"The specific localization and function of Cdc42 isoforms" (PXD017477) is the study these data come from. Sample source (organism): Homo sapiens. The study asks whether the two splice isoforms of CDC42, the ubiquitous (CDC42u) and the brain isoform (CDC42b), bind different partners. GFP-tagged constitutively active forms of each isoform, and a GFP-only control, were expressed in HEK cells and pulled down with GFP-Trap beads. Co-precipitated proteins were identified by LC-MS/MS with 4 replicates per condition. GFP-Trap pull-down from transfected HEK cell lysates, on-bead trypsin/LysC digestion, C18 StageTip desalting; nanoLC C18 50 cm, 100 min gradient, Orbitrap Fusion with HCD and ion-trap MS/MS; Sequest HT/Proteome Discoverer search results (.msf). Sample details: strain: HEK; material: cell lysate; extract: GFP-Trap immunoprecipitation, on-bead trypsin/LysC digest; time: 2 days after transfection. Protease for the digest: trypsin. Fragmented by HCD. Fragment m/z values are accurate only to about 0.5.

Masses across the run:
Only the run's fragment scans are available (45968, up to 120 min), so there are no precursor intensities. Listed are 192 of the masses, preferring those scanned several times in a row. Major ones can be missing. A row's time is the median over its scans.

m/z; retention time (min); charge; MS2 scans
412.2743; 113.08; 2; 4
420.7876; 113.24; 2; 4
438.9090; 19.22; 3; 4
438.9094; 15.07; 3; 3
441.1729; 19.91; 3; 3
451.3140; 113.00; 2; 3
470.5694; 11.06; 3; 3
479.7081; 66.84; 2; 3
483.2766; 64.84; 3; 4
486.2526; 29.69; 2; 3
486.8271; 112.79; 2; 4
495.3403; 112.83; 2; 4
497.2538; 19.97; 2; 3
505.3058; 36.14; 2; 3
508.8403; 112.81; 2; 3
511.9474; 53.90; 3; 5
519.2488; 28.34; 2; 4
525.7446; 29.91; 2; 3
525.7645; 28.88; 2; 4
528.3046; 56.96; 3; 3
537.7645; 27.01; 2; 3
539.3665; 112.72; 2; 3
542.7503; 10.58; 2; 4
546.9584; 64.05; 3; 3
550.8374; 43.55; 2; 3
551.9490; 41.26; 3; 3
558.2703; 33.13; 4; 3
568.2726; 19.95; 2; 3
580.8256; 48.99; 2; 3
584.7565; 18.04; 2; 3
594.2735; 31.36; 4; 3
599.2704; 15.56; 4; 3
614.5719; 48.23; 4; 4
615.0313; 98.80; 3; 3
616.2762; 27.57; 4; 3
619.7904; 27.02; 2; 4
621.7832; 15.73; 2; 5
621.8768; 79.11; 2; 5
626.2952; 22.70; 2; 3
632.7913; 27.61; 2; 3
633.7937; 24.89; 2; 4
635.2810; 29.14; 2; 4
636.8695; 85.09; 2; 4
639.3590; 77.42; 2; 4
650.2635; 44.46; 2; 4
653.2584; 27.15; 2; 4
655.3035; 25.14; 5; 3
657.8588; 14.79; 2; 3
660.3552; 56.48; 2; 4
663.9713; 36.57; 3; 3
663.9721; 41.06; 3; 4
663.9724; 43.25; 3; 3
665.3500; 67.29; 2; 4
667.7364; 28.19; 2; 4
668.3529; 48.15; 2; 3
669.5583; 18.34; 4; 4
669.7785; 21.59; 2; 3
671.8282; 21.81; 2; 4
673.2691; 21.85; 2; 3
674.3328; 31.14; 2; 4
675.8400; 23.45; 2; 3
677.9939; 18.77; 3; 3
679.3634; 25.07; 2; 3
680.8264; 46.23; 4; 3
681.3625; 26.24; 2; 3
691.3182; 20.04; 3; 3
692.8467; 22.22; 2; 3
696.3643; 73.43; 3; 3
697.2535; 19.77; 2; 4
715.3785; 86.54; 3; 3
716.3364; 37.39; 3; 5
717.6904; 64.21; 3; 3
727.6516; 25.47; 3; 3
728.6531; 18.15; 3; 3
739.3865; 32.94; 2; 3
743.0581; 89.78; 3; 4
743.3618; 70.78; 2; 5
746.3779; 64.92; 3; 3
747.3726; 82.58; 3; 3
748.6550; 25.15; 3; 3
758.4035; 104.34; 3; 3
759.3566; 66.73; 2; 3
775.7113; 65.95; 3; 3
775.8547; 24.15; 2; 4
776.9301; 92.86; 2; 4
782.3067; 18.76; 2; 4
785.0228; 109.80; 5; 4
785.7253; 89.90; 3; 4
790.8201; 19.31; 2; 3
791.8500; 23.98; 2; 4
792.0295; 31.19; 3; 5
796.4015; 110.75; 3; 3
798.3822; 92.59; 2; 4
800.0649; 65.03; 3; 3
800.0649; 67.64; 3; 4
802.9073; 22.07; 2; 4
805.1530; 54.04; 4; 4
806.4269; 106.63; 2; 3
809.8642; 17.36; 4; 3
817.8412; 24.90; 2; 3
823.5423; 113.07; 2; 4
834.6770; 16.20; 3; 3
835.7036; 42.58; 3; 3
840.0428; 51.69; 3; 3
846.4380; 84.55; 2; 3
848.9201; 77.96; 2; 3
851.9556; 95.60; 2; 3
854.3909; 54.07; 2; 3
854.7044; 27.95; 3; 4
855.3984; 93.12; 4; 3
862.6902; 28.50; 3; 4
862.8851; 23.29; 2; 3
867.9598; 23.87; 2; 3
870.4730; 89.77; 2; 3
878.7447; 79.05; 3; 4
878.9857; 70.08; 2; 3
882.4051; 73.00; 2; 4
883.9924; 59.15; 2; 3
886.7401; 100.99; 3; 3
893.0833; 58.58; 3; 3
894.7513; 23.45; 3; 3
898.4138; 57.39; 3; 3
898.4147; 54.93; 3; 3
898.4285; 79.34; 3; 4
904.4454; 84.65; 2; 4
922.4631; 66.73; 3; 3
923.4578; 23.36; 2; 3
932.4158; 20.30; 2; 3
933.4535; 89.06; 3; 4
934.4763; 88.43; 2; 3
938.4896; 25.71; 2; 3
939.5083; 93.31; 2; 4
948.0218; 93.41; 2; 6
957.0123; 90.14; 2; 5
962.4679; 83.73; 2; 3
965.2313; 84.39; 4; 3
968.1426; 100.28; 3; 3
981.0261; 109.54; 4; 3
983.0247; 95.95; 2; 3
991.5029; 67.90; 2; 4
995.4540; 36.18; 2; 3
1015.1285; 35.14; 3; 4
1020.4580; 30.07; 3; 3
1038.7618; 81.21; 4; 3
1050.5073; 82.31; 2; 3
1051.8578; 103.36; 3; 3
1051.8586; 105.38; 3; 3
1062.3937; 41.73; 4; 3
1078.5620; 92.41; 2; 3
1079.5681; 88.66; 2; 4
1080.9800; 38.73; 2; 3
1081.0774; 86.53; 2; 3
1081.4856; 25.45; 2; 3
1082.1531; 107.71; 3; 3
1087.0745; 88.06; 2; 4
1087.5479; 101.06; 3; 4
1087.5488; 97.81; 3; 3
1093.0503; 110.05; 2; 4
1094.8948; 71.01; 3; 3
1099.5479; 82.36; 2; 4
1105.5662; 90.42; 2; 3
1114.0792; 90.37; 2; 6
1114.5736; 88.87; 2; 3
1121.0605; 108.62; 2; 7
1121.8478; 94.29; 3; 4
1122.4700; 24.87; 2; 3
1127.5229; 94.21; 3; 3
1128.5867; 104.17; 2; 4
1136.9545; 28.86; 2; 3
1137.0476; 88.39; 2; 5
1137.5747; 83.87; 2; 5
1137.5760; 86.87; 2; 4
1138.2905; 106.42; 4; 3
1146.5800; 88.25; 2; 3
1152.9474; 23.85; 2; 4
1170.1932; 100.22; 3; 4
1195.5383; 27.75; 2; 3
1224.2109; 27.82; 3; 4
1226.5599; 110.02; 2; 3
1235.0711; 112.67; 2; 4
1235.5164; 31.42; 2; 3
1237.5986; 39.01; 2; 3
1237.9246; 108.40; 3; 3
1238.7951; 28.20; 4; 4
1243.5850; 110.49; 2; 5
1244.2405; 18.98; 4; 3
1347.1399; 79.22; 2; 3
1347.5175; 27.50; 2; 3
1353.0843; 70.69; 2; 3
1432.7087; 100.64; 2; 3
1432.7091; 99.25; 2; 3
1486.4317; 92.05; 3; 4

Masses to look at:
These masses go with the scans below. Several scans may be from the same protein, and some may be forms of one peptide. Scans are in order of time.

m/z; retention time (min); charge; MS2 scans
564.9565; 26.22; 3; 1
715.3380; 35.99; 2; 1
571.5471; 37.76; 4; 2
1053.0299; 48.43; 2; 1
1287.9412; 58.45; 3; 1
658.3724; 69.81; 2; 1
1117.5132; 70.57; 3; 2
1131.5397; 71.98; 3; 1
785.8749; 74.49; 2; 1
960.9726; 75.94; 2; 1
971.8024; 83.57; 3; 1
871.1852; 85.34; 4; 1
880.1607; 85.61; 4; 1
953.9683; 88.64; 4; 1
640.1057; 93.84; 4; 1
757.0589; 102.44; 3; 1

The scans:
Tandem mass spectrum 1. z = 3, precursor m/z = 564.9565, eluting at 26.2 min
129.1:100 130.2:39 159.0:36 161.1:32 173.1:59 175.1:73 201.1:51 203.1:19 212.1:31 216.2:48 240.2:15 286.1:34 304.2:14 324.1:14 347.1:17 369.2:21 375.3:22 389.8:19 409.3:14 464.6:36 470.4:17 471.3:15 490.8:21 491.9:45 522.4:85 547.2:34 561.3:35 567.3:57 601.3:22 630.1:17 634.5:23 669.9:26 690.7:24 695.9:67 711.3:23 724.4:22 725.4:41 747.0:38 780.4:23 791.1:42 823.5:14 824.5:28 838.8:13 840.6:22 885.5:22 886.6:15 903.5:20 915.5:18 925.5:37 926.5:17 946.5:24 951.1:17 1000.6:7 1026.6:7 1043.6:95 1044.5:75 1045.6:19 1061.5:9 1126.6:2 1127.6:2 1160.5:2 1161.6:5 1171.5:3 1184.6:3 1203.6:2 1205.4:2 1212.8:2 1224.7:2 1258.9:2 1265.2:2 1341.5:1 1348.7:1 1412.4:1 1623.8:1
Ranking:
1. ISCMSKPPAPNPTPPR (confidence 90%)
Source protein: Dual specificity mitogen-activated protein kinase kinase 3 (MAP2K3, P46734)
Labelled peaks: {"a2": 173.1, "y1": 175.1, "b2": 201.1, "b3-18": 286.1, "b3": 304.2, "y3": 369.2, "y7(2+)": 389.8, "y4": 470.4, "y10(2+)": 522.4, "y5": 567.3, "y12(2+)": 630.1, "b14(2+)": 711.3, "y14(2+)": 747.0, "b9": 915.5, "y9": 946.5, "y10-17": 1026.6, "y10": 1043.6, "y10 iso1": 1044.5, "b11": 1126.6, "b11 iso1": 1127.6, "y11": 1171.5}

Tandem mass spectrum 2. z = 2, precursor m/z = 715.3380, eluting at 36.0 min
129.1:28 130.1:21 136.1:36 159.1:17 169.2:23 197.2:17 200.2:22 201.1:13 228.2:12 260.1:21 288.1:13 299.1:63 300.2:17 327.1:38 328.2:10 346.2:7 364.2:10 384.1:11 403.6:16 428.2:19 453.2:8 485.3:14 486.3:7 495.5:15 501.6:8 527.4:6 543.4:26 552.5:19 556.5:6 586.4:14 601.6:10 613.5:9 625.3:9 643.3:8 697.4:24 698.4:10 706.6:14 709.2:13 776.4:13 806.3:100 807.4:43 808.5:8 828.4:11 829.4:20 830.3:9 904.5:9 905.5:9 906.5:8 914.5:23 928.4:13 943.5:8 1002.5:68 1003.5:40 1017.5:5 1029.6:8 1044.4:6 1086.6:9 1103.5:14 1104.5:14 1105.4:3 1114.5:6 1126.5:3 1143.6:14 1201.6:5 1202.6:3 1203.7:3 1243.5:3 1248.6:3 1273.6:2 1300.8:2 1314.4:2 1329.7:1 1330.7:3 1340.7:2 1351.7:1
Ranking:
1. YYTPVPCESATAK (confidence 90%)
Source protein: Signal transducer and activator of transcription 5B (STAT5B, P51692)
Labelled peaks: {"y1-18": 129.1, "y2-18": 200.2, "a2": 299.1, "b2": 327.1, "y7-18(2+)": 346.2, "y8(2+)": 403.6, "b3": 428.2, "y9(2+)": 453.2, "y11(2+)": 552.5, "p-18(2+)": 706.6, "y7": 709.2, "y8": 806.3, "y8 iso1": 807.4, "y10": 1002.5, "y10 iso1": 1003.5, "y11-17": 1086.6, "y11": 1103.5, "y12-18": 1248.6}

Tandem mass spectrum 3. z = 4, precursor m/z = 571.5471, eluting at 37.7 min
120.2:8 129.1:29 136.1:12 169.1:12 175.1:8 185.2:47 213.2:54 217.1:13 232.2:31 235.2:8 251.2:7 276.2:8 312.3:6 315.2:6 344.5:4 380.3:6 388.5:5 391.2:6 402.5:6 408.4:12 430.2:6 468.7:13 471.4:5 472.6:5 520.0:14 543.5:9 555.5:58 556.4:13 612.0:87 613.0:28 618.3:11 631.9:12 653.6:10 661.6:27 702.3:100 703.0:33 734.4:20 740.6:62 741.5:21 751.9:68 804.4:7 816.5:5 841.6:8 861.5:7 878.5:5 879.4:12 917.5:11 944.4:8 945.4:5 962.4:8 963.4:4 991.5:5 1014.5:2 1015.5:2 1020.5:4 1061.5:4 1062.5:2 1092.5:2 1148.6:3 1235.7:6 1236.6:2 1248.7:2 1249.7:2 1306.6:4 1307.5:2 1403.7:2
Ranking:
1. FKDPNCVGTVLASRPHTLDGR (confidence 90%)
Source protein: DAZ-associated protein 1 (DAZAP1, Q96EP5)
Labelled peaks: {"imm. F": 120.2, "y1": 175.1, "y2": 232.2, "b2": 276.2, "b3": 391.2, "y11(3+)": 408.4, "b4-17": 471.4, "y9(2+)": 520.0, "y10(2+)": 555.5, "y11(2+)": 612.0, "y18(3+)": 631.9, "y12(2+)": 661.6, "y13-18(2+)": 703.0, "y14(2+)": 740.6, "b7": 804.4, "y16(2+)": 841.6, "b8": 861.5, "b9-18": 944.4, "b9": 962.4, "b9 iso1": 963.4, "y9-18": 1020.5, "b10": 1061.5, "b10 iso1": 1062.5}

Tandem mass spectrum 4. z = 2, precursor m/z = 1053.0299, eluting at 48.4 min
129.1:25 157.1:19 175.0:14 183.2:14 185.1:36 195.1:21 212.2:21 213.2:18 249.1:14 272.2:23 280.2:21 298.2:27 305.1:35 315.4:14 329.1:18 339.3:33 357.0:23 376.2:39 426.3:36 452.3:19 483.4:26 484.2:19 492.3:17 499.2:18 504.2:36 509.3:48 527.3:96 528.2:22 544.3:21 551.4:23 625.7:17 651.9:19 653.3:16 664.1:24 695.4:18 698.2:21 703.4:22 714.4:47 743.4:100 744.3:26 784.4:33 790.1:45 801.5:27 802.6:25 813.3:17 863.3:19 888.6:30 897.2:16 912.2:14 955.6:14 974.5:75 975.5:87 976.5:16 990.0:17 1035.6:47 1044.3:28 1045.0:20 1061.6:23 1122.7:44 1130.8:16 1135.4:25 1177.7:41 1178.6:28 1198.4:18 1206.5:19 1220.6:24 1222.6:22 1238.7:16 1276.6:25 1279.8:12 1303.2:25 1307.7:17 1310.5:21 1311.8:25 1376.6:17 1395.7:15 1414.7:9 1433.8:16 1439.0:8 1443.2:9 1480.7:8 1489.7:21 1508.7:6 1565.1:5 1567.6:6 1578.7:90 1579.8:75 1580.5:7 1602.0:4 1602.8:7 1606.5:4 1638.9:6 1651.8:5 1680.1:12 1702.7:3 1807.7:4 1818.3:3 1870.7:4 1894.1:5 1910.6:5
Ranking:
1. SPLQTPSSGQFSSSPIQASAK (confidence 99%)
Source protein: Protein aurora borealis (BORA, Q6PGQ7)
Labelled peaks: {"y1-18": 129.1, "a2": 157.1, "b2": 185.1, "b3-18": 280.2, "b3": 298.2, "y3": 305.1, "y4": 376.2, "b4": 426.3, "y5": 504.2, "b5-18": 509.3, "b5": 527.3, "b5 iso1": 528.2, "y12(2+)": 625.7, "y14(2+)": 698.2, "y7": 714.4, "y16(2+)": 790.1, "y8": 801.5, "y9": 888.6, "y10": 975.5, "y10 iso1": 976.5, "p-18(2+)": 1044.3, "y11": 1122.7, "y13": 1307.7, "y16": 1578.7, "y16 iso1": 1579.8}

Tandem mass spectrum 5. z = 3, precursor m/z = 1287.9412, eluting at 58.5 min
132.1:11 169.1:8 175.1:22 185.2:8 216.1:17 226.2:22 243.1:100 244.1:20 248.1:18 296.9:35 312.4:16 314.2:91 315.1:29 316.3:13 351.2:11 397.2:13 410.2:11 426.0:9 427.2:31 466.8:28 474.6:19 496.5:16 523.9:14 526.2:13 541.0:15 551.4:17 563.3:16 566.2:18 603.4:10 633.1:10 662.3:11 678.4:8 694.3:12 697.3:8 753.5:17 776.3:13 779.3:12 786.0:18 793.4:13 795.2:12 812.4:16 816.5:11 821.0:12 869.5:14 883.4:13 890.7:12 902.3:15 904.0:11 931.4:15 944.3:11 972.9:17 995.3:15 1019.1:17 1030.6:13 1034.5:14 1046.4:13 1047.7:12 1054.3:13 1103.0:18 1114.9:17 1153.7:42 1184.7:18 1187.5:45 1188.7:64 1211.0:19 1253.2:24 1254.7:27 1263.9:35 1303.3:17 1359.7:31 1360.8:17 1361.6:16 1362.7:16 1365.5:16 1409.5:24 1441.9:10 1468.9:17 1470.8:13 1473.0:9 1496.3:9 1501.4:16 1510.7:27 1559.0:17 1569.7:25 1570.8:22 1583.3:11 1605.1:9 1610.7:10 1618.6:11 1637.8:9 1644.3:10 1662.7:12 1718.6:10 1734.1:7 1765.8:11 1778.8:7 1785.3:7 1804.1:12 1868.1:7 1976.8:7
Ranking:
1. NQALNSTNGELNADDPTAGHSNAPITAPAEVEVADETK (confidence 99%)
Source protein: Casein kinase I isoform gamma-2 (CSNK1G2, P78368)
Labelled peaks: {"b2": 243.1, "y2": 248.1, "b3": 314.2, "b4-17": 410.2, "b4": 427.2, "y5": 563.3, "y6": 662.3, "y16(2+)": 821.0, "b9-17": 883.4, "y21(2+)": 1054.3, "y11": 1187.5, "y13": 1359.7, "y30(2+)": 1510.7, "y15": 1569.7, "y15 iso1": 1570.8, "y34(2+)": 1718.6, "b35-18(2+)": 1734.1, "y35-18(2+)": 1765.8}

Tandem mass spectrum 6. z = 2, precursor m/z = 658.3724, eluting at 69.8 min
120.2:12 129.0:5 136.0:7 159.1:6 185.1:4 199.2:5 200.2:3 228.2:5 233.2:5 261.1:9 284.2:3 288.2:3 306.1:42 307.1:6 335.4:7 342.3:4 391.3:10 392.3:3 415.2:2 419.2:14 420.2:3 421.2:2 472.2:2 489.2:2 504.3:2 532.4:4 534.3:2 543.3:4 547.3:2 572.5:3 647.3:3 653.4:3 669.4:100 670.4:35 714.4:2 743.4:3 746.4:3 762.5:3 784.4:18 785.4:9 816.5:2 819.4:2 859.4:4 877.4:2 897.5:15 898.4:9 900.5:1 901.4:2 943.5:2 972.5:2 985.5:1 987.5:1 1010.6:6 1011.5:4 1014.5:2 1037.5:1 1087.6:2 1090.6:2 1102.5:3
Ranking: none found

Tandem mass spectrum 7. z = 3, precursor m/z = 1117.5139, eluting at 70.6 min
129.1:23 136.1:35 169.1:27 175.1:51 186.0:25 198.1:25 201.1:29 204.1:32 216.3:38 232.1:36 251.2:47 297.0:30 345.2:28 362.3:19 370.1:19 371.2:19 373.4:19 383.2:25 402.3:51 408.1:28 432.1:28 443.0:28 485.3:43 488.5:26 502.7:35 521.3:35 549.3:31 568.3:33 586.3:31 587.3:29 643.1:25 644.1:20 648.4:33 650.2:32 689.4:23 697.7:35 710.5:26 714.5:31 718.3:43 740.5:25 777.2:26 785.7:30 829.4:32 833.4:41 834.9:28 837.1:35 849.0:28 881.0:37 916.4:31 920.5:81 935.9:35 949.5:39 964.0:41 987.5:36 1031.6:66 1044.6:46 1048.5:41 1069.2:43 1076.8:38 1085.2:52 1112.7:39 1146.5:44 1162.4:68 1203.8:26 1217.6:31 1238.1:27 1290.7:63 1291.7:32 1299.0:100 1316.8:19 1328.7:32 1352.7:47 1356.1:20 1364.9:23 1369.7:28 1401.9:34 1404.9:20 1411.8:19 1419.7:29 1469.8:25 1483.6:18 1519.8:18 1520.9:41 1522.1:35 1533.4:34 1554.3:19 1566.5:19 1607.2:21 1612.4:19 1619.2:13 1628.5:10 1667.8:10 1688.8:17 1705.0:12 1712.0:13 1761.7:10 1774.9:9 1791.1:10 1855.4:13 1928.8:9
Ranking:
1. LGTDKCDNSSMSLQMGYTQGANQSGQVFGLGR (confidence 90%)
Source protein: Calponin-2 (CNN2, Q99439)
Labelled peaks: {"imm. Y": 136.1, "y1": 175.1, "y2": 232.1, "y3": 345.2, "y4": 402.3, "y5": 549.3, "y6": 648.4, "b8-18": 829.4, "y8": 833.4, "b16(2+)": 834.9, "b17(2+)": 916.4, "y9": 920.5, "y18(2+)": 935.9, "y10": 1048.5, "y11": 1162.4, "y13": 1290.7, "y13 iso1": 1291.7, "b13": 1352.7, "b27(2+)": 1401.9, "y15": 1519.8, "y31(2+)": 1619.2}

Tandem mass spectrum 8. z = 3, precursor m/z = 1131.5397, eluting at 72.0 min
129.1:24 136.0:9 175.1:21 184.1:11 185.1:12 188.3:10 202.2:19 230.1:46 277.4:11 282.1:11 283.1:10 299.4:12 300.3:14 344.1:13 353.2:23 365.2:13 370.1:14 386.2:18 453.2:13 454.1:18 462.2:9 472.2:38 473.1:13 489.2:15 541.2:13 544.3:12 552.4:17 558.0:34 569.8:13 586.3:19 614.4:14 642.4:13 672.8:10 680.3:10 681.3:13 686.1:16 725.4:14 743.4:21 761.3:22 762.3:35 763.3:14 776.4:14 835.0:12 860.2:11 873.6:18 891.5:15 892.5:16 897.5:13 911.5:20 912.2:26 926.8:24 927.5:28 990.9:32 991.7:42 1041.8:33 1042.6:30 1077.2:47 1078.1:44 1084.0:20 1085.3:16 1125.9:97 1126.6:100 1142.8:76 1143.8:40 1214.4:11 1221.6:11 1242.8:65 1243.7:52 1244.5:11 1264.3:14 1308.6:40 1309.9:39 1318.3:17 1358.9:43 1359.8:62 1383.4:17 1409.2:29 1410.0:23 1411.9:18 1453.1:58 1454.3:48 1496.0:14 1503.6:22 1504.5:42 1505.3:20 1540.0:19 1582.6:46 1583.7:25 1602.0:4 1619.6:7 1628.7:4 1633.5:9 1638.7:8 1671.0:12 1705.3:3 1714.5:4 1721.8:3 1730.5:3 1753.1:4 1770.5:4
Ranking:
1. QTSATSTTMTVMATGAPCSAGPLLGPSMAREPGGR (confidence 90%)
Source protein: Host cell factor 1 (HCFC1, P51610)
Labelled peaks: {"y1": 175.1, "a2": 202.2, "b2": 230.1, "b4-18": 370.1, "y4": 386.2, "b5-17": 472.2, "b5-17 iso1": 473.1, "b5": 489.2, "y11(2+)": 558.0, "y18(3+)": 586.3, "y12(2+)": 614.4, "y7-17": 725.4, "b8-17": 761.3, "y24(3+)": 762.3, "y8": 873.6, "y21(2+)": 990.9, "y22(2+)": 1041.8, "y23(2+)": 1077.2, "b23(2+)": 1084.0, "p-18(3+)": 1125.9, "y24(2+)": 1142.8, "y26(2+)": 1242.8, "y27(2+)": 1308.6, "y28(2+)": 1358.9, "y29(2+)": 1409.2, "y30(2+)": 1453.1, "y31(2+)": 1503.6, "b31(2+)": 1504.5, "y33(2+)": 1582.6, "b17-18": 1619.6}

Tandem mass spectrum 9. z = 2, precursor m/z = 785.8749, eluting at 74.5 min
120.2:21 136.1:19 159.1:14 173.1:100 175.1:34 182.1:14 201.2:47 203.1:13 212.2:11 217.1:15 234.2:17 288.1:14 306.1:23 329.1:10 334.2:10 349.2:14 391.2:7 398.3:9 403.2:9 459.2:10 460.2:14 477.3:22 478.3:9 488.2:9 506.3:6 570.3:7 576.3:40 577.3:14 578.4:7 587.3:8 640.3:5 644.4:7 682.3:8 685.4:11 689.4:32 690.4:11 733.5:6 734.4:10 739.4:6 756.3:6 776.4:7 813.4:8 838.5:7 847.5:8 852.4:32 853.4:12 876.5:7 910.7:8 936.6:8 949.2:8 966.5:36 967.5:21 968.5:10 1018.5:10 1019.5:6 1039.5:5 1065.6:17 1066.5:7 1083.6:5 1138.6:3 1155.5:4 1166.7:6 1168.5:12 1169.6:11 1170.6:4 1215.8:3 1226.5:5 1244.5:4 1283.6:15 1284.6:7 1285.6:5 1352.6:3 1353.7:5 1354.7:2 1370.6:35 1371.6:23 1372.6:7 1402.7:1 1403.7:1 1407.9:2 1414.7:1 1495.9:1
Ranking:
1. SLSDCVNYIVQDSK (confidence 90%)
Source protein: Inhibitor of nuclear factor kappa-B kinase subunit alpha (CHUK, O15111)
Labelled peaks: {"imm. Y": 136.1, "a2": 173.1, "b2": 201.2, "y2-17": 217.1, "y2": 234.2, "b3": 288.1, "y3": 349.2, "b4": 403.2, "y4-18": 459.2, "y4-17": 460.2, "y4": 477.3, "y4 iso1": 478.3, "b5-18": 488.2, "b5": 506.3, "y5": 576.3, "y5 iso1": 577.3, "b6-18": 587.3, "y6": 689.4, "y6 iso1": 690.4, "y13-18(2+)": 733.5, "y7": 852.4, "y7 iso1": 853.4, "y8": 966.5, "y8 iso1": 967.5, "y9": 1065.6, "y10": 1168.5, "y10 iso1": 1169.6, "y11": 1283.6, "y11 iso1": 1284.6, "y12-18": 1352.6, "y12-17": 1353.7, "y12-17 iso1": 1354.7, "y12": 1370.6, "y12 iso1": 1371.6}

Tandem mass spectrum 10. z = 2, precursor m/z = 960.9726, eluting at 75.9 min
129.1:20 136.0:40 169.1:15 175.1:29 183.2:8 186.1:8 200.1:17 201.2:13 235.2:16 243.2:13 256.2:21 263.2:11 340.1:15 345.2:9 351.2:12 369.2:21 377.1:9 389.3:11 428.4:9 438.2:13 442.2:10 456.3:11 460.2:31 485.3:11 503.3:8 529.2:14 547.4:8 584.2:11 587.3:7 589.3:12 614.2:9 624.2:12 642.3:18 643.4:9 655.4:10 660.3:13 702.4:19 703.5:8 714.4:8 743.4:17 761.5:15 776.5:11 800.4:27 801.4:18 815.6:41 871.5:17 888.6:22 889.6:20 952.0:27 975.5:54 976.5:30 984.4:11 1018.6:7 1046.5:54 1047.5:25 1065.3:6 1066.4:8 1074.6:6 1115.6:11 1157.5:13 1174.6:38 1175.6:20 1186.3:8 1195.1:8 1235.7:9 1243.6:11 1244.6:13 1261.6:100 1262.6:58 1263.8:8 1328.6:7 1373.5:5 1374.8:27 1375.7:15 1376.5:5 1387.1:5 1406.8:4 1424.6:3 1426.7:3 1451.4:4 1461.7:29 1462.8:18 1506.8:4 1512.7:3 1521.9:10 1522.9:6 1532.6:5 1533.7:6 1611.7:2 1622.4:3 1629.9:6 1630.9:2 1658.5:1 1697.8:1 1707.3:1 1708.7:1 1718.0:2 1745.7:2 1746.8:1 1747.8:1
Ranking:
1. TCSPASLSQASADLEATLR (confidence 90%)
Source protein: E3 ubiquitin/ISG15 ligase TRIM25 (TRIM25, Q14258)
Labelled peaks: {"y1": 175.1, "y3": 389.3, "y4-18 or b5-18": 442.2, "b5 or y4": 460.2, "b6-18": 529.2, "y5": 589.3, "b7-18": 642.3, "b7-18 iso1": 643.4, "b7": 660.3, "y6": 702.4, "y6 iso1": 703.5, "y7-17": 800.4, "y7-17 iso1": 801.4, "y16(2+)": 815.6, "y8-17": 871.5, "y8": 888.6, "p-18(2+)": 952.0, "y9": 975.5, "y9 iso1": 976.5, "y10": 1046.5, "y10 iso1": 1047.5, "y11": 1174.6, "y11 iso1": 1175.6, "y12-18": 1243.6, "y12-17": 1244.6, "y12": 1261.6, "y12 iso1": 1262.6, "y13": 1374.8, "y13 iso1": 1375.7, "b15 or y14": 1461.7, "b16": 1532.6, "y16": 1629.9, "y16 iso1": 1630.9, "b18": 1746.8, "b18 iso1": 1747.8}

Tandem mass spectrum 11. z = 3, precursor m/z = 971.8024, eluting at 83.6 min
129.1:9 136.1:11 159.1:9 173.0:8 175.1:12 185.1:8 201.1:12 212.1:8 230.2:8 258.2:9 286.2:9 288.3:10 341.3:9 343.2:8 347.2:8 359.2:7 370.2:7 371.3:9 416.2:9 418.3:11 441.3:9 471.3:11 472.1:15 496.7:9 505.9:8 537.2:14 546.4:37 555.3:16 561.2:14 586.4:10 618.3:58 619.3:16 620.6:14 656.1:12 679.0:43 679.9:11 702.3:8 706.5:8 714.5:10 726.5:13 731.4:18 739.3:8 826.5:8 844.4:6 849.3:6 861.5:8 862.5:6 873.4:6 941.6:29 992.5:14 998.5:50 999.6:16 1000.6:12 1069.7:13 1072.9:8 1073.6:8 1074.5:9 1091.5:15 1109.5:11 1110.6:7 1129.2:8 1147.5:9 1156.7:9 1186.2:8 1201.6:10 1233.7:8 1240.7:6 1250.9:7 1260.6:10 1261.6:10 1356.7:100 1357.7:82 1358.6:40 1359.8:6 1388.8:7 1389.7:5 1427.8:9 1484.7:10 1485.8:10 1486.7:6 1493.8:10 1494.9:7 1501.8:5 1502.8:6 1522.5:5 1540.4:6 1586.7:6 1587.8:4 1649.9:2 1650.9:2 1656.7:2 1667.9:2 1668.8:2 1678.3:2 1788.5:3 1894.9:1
Ranking:
1. QTSATSTTMTVM[+15.9949]ATGAPCSAGPLLGPSMAR via the M+1 peak (confidence 90%)
Source protein: Host cell factor 1 (HCFC1, P51610)
Labelled peaks: {"b3(2+)": 159.1, "y1": 175.1, "b2-18": 212.1, "b2": 230.2, "y3-18": 359.2, "b4-18": 370.2, "b4-17": 371.3, "b5-18 or y9(2+)": 471.3, "b5-17": 472.1, "b10(2+)": 505.9, "b11(2+)": 555.3, "y5": 561.2, "y6": 618.3, "y6 iso1": 619.3, "y14(2+)": 679.0, "y15(2+)": 714.5, "y7": 731.4, "y8-18": 826.5, "y8": 844.4, "y9": 941.6, "b10-18": 992.5, "y10": 998.5, "y10 iso1": 999.6, "y11": 1069.7, "b11-18 or b23(2+)": 1091.5, "b11": 1109.5, "b11 iso1": 1110.6, "y12": 1156.7, "y14": 1356.7, "y14 iso1": 1357.7, "y15": 1427.8, "y16": 1484.7, "b15": 1485.8, "b15 iso1": 1486.7, "y18": 1656.7}

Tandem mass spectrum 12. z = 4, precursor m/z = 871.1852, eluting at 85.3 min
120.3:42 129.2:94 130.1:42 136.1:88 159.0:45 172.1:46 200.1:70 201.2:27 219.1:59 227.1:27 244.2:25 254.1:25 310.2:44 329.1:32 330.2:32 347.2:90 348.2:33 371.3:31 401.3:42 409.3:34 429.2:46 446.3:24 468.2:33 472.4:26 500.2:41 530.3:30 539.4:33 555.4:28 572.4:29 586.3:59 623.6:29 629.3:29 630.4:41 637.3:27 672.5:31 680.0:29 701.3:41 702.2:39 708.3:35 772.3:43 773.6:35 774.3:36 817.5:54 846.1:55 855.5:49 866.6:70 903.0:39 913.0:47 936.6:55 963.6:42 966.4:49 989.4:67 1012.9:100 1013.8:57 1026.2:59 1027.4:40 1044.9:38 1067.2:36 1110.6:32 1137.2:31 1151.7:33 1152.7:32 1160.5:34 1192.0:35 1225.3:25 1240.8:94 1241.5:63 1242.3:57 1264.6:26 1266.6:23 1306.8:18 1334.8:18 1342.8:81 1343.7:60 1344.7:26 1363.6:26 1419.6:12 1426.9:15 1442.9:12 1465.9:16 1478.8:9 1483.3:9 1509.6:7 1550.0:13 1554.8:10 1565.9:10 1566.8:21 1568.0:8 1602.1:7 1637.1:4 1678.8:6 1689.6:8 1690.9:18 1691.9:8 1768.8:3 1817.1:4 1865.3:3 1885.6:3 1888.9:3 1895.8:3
Ranking:
1. QAFVAGGAGGGEPPHVPHHISDVLSDITYYVYK (confidence 98%)
Source protein: WD repeat-containing protein 81 (WDR81, Q562E7)
Labelled peaks: {"imm. F": 120.3, "y1-18": 129.2, "imm. Y": 136.1, "a2": 172.1, "b2": 200.1, "y2": 310.2, "b3": 347.2, "y3": 409.3, "b4": 446.3, "y4": 572.4, "y28(3+)": 989.4, "y29(3+)": 1012.9, "y9": 1151.7, "y20(2+)": 1192.0, "y21(2+)": 1240.8, "y10": 1264.6, "y11": 1363.6, "y12": 1478.8, "y28(2+)": 1483.3, "y29-18(2+)": 1509.6, "y13": 1565.9, "y14": 1678.8, "a20": 1888.9}

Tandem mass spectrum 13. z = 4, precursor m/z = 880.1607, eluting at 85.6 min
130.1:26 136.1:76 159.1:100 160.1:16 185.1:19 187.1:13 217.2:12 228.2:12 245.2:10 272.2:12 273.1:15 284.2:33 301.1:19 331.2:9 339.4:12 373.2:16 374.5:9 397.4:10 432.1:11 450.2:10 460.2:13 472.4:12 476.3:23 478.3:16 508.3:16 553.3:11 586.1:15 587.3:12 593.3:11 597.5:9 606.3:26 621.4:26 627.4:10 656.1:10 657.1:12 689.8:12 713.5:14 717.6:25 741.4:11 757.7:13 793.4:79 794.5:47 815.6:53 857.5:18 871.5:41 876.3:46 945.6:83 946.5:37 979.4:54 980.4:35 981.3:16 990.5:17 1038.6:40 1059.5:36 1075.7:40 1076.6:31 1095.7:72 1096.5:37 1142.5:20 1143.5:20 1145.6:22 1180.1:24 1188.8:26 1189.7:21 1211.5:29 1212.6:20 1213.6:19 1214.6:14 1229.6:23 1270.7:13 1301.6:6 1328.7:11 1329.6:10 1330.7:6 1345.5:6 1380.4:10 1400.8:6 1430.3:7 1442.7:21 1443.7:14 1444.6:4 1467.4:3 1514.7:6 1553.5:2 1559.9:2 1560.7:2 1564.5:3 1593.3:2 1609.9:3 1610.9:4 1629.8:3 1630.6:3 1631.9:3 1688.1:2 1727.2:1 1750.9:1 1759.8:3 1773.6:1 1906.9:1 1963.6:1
Ranking:
1. RSTYLGDWYSVNWMEDSDVEDLTKETLHK (confidence 99%)
Source protein: Legumain (LGMN, Q99538)
Labelled peaks: {"y1-17": 130.1, "imm. Y": 136.1, "imm. W": 159.1, "y2": 284.2, "y3 or b7(2+)": 397.4, "b4": 508.3, "a5": 593.3, "b5": 621.4, "y5": 627.4, "y11(2+)": 657.1, "b7": 793.4, "b7 iso1": 794.5, "y14(2+)": 815.6, "y16(2+)": 945.6, "b8": 979.4, "b8 iso1": 980.4, "y17(2+)": 1038.6, "y18(2+)": 1095.7, "b9": 1142.5, "y20(2+)": 1188.8, "b10-18": 1211.5, "b10": 1229.6, "b11": 1328.7, "b11 iso1": 1329.6, "b12": 1442.7, "b12 iso1": 1443.7, "y13": 1514.7, "b13-18": 1610.9, "y14": 1629.8, "b14": 1759.8}

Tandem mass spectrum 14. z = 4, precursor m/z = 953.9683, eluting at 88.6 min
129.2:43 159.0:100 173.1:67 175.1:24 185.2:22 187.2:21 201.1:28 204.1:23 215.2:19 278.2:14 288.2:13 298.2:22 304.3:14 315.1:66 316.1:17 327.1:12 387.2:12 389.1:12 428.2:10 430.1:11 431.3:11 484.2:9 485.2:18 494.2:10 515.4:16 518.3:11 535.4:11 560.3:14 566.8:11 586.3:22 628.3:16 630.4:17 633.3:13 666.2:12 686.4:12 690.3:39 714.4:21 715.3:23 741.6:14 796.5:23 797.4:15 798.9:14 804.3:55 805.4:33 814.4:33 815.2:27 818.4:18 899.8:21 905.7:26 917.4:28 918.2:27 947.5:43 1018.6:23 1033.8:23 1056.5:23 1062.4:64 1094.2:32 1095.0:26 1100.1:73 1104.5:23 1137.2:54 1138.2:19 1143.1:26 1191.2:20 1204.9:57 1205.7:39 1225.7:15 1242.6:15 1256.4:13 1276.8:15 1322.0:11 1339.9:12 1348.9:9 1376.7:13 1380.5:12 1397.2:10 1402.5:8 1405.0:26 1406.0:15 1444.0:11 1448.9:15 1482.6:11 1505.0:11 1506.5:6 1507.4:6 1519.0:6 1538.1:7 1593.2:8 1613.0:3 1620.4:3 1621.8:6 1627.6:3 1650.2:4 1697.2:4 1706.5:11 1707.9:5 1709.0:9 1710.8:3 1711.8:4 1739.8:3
Ranking:
1. TVWQLSDSSPIDHLNFHKPDFSELTLN(+0.98)GSLEER (confidence 50%)
2. TVWQLSDSSPIDHLN(+0.98)FHKPDFSELTLNGSLEER (confidence 20%)
3. TVWQLSDSSPIDHLNFHKPDFSELTLNGSLEER via the M+1 peak (confidence 10%)
Source protein: Protein zwilch homolog (ZWILCH, Q9H900), if the peptide is right
Labelled peaks, taking the likeliest candidate: {"imm. W": 159.0, "a2": 173.1, "y1": 175.1, "b2": 201.1, "b3": 387.2, "b4": 515.4, "y10(2+)": 566.8, "b5": 628.3, "y5": 633.3, "y6": 690.3, "b6": 715.3, "y7": 805.4, "b8": 917.4, "y27(3+)": 1033.8, "y28(3+)": 1062.4, "y29(3+)": 1100.1, "y30(3+)": 1143.1, "y31(3+)": 1204.9, "y21(2+)": 1242.6, "b22(2+)": 1276.8, "y25(2+)": 1448.9, "b26(2+)": 1505.0, "y28(2+)": 1593.2, "y29(2+)": 1650.2, "y15": 1707.9}

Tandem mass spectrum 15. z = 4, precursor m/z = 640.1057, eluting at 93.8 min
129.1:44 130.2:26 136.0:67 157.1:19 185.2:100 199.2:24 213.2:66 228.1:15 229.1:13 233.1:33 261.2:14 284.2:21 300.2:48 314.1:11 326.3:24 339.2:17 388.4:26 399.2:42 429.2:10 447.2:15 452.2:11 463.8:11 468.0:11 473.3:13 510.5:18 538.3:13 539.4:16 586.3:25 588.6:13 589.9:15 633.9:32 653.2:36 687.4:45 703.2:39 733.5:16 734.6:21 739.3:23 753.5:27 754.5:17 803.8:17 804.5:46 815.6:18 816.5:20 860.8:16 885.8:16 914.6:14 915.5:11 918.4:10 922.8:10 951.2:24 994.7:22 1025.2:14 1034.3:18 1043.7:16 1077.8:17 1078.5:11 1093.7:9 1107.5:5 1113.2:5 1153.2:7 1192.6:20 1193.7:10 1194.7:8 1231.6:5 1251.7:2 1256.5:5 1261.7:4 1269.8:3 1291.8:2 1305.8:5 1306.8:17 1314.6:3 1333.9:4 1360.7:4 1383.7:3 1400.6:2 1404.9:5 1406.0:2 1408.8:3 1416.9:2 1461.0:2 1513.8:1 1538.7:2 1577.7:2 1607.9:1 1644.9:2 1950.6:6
Ranking:
1. VLIFPSYMTTVIDYVKPSDLKK (confidence 99%)
Source protein: CDK5 and ABL1 enzyme substrate 1 (CABLES1, Q8TDN4)
Labelled peaks: {"y1-18": 129.1, "imm. Y": 136.0, "a2": 185.2, "b2": 213.2, "b3": 326.3, "y3": 388.4, "b4": 473.3, "y9(2+)": 539.4, "y11(2+)": 653.2, "y6": 687.4, "y12(2+)": 703.2, "y13(2+)": 753.5, "y7": 815.6, "y8": 914.6, "y16(2+)": 951.2, "y17(2+)": 994.7, "y18-18(2+)": 1034.3, "y9": 1077.8, "y19-18(2+)": 1107.5, "y10": 1192.6, "y10 iso1": 1193.7, "y11": 1305.8, "y12": 1404.9, "y12 iso1": 1406.0}

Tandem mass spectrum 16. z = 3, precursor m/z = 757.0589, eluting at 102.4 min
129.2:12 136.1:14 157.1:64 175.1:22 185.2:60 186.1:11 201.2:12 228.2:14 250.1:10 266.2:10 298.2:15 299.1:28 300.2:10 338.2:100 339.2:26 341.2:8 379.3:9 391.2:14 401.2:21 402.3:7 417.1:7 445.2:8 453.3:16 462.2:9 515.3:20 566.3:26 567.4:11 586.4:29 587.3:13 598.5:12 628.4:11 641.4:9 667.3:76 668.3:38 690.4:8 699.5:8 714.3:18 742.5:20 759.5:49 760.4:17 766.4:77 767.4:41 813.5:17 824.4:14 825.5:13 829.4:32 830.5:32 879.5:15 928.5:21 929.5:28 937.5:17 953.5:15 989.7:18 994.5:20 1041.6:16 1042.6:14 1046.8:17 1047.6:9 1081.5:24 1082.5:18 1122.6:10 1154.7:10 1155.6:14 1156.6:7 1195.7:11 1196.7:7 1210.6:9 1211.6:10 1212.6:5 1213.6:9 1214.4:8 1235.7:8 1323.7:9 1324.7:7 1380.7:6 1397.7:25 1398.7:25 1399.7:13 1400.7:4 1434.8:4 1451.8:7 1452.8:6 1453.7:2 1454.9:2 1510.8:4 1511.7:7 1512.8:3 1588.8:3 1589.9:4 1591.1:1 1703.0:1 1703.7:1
Ranking: no confident match

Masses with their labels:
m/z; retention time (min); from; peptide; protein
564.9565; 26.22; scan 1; ISCMSKPPAPNPTPPR; MAP2K3
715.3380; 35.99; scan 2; YYTPVPCESATAK; STAT5B
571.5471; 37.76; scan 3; FKDPNCVGTVLASRPHTLDGR; DAZAP1
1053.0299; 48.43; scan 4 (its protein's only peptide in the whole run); SPLQTPSSGQFSSSPIQASAK; BORA (rests on one peptide)
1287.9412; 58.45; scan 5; NQALNSTNGELNADDPTAGHSNAPITAPAEVEVADETK; CSNK1G2
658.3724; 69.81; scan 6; not assigned; -
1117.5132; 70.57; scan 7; LGTDKCDNSSMSLQMGYTQGANQSGQVFGLGR; CNN2
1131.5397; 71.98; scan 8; QTSATSTTMTVMATGAPCSAGPLLGPSMAREPGGR; HCFC1
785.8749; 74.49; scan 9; SLSDCVNYIVQDSK; CHUK
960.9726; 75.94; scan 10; TCSPASLSQASADLEATLR; TRIM25
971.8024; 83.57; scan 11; QTSATSTTMTVM[+15.9949]ATGAPCSAGPLLGPSMAR via the M+1 peak; HCFC1
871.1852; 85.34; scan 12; QAFVAGGAGGGEPPHVPHHISDVLSDITYYVYK; WDR81
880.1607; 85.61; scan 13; RSTYLGDWYSVNWMEDSDVEDLTKETLHK; LGMN
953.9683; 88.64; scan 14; TVWQLSDSSPIDHLNFHKPDFSELTLN(+0.98)GSLEER (uncertain); ZWILCH, if the peptide is right
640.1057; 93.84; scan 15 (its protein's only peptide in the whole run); VLIFPSYMTTVIDYVKPSDLKK; CABLES1 (rests on one peptide)
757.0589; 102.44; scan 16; not assigned; -

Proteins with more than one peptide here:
- Scans 8 and 11: 2 peptides of Host cell factor 1 (HCFC1, P51610). These scans cover residues 1170-1204 of its 2035 residues.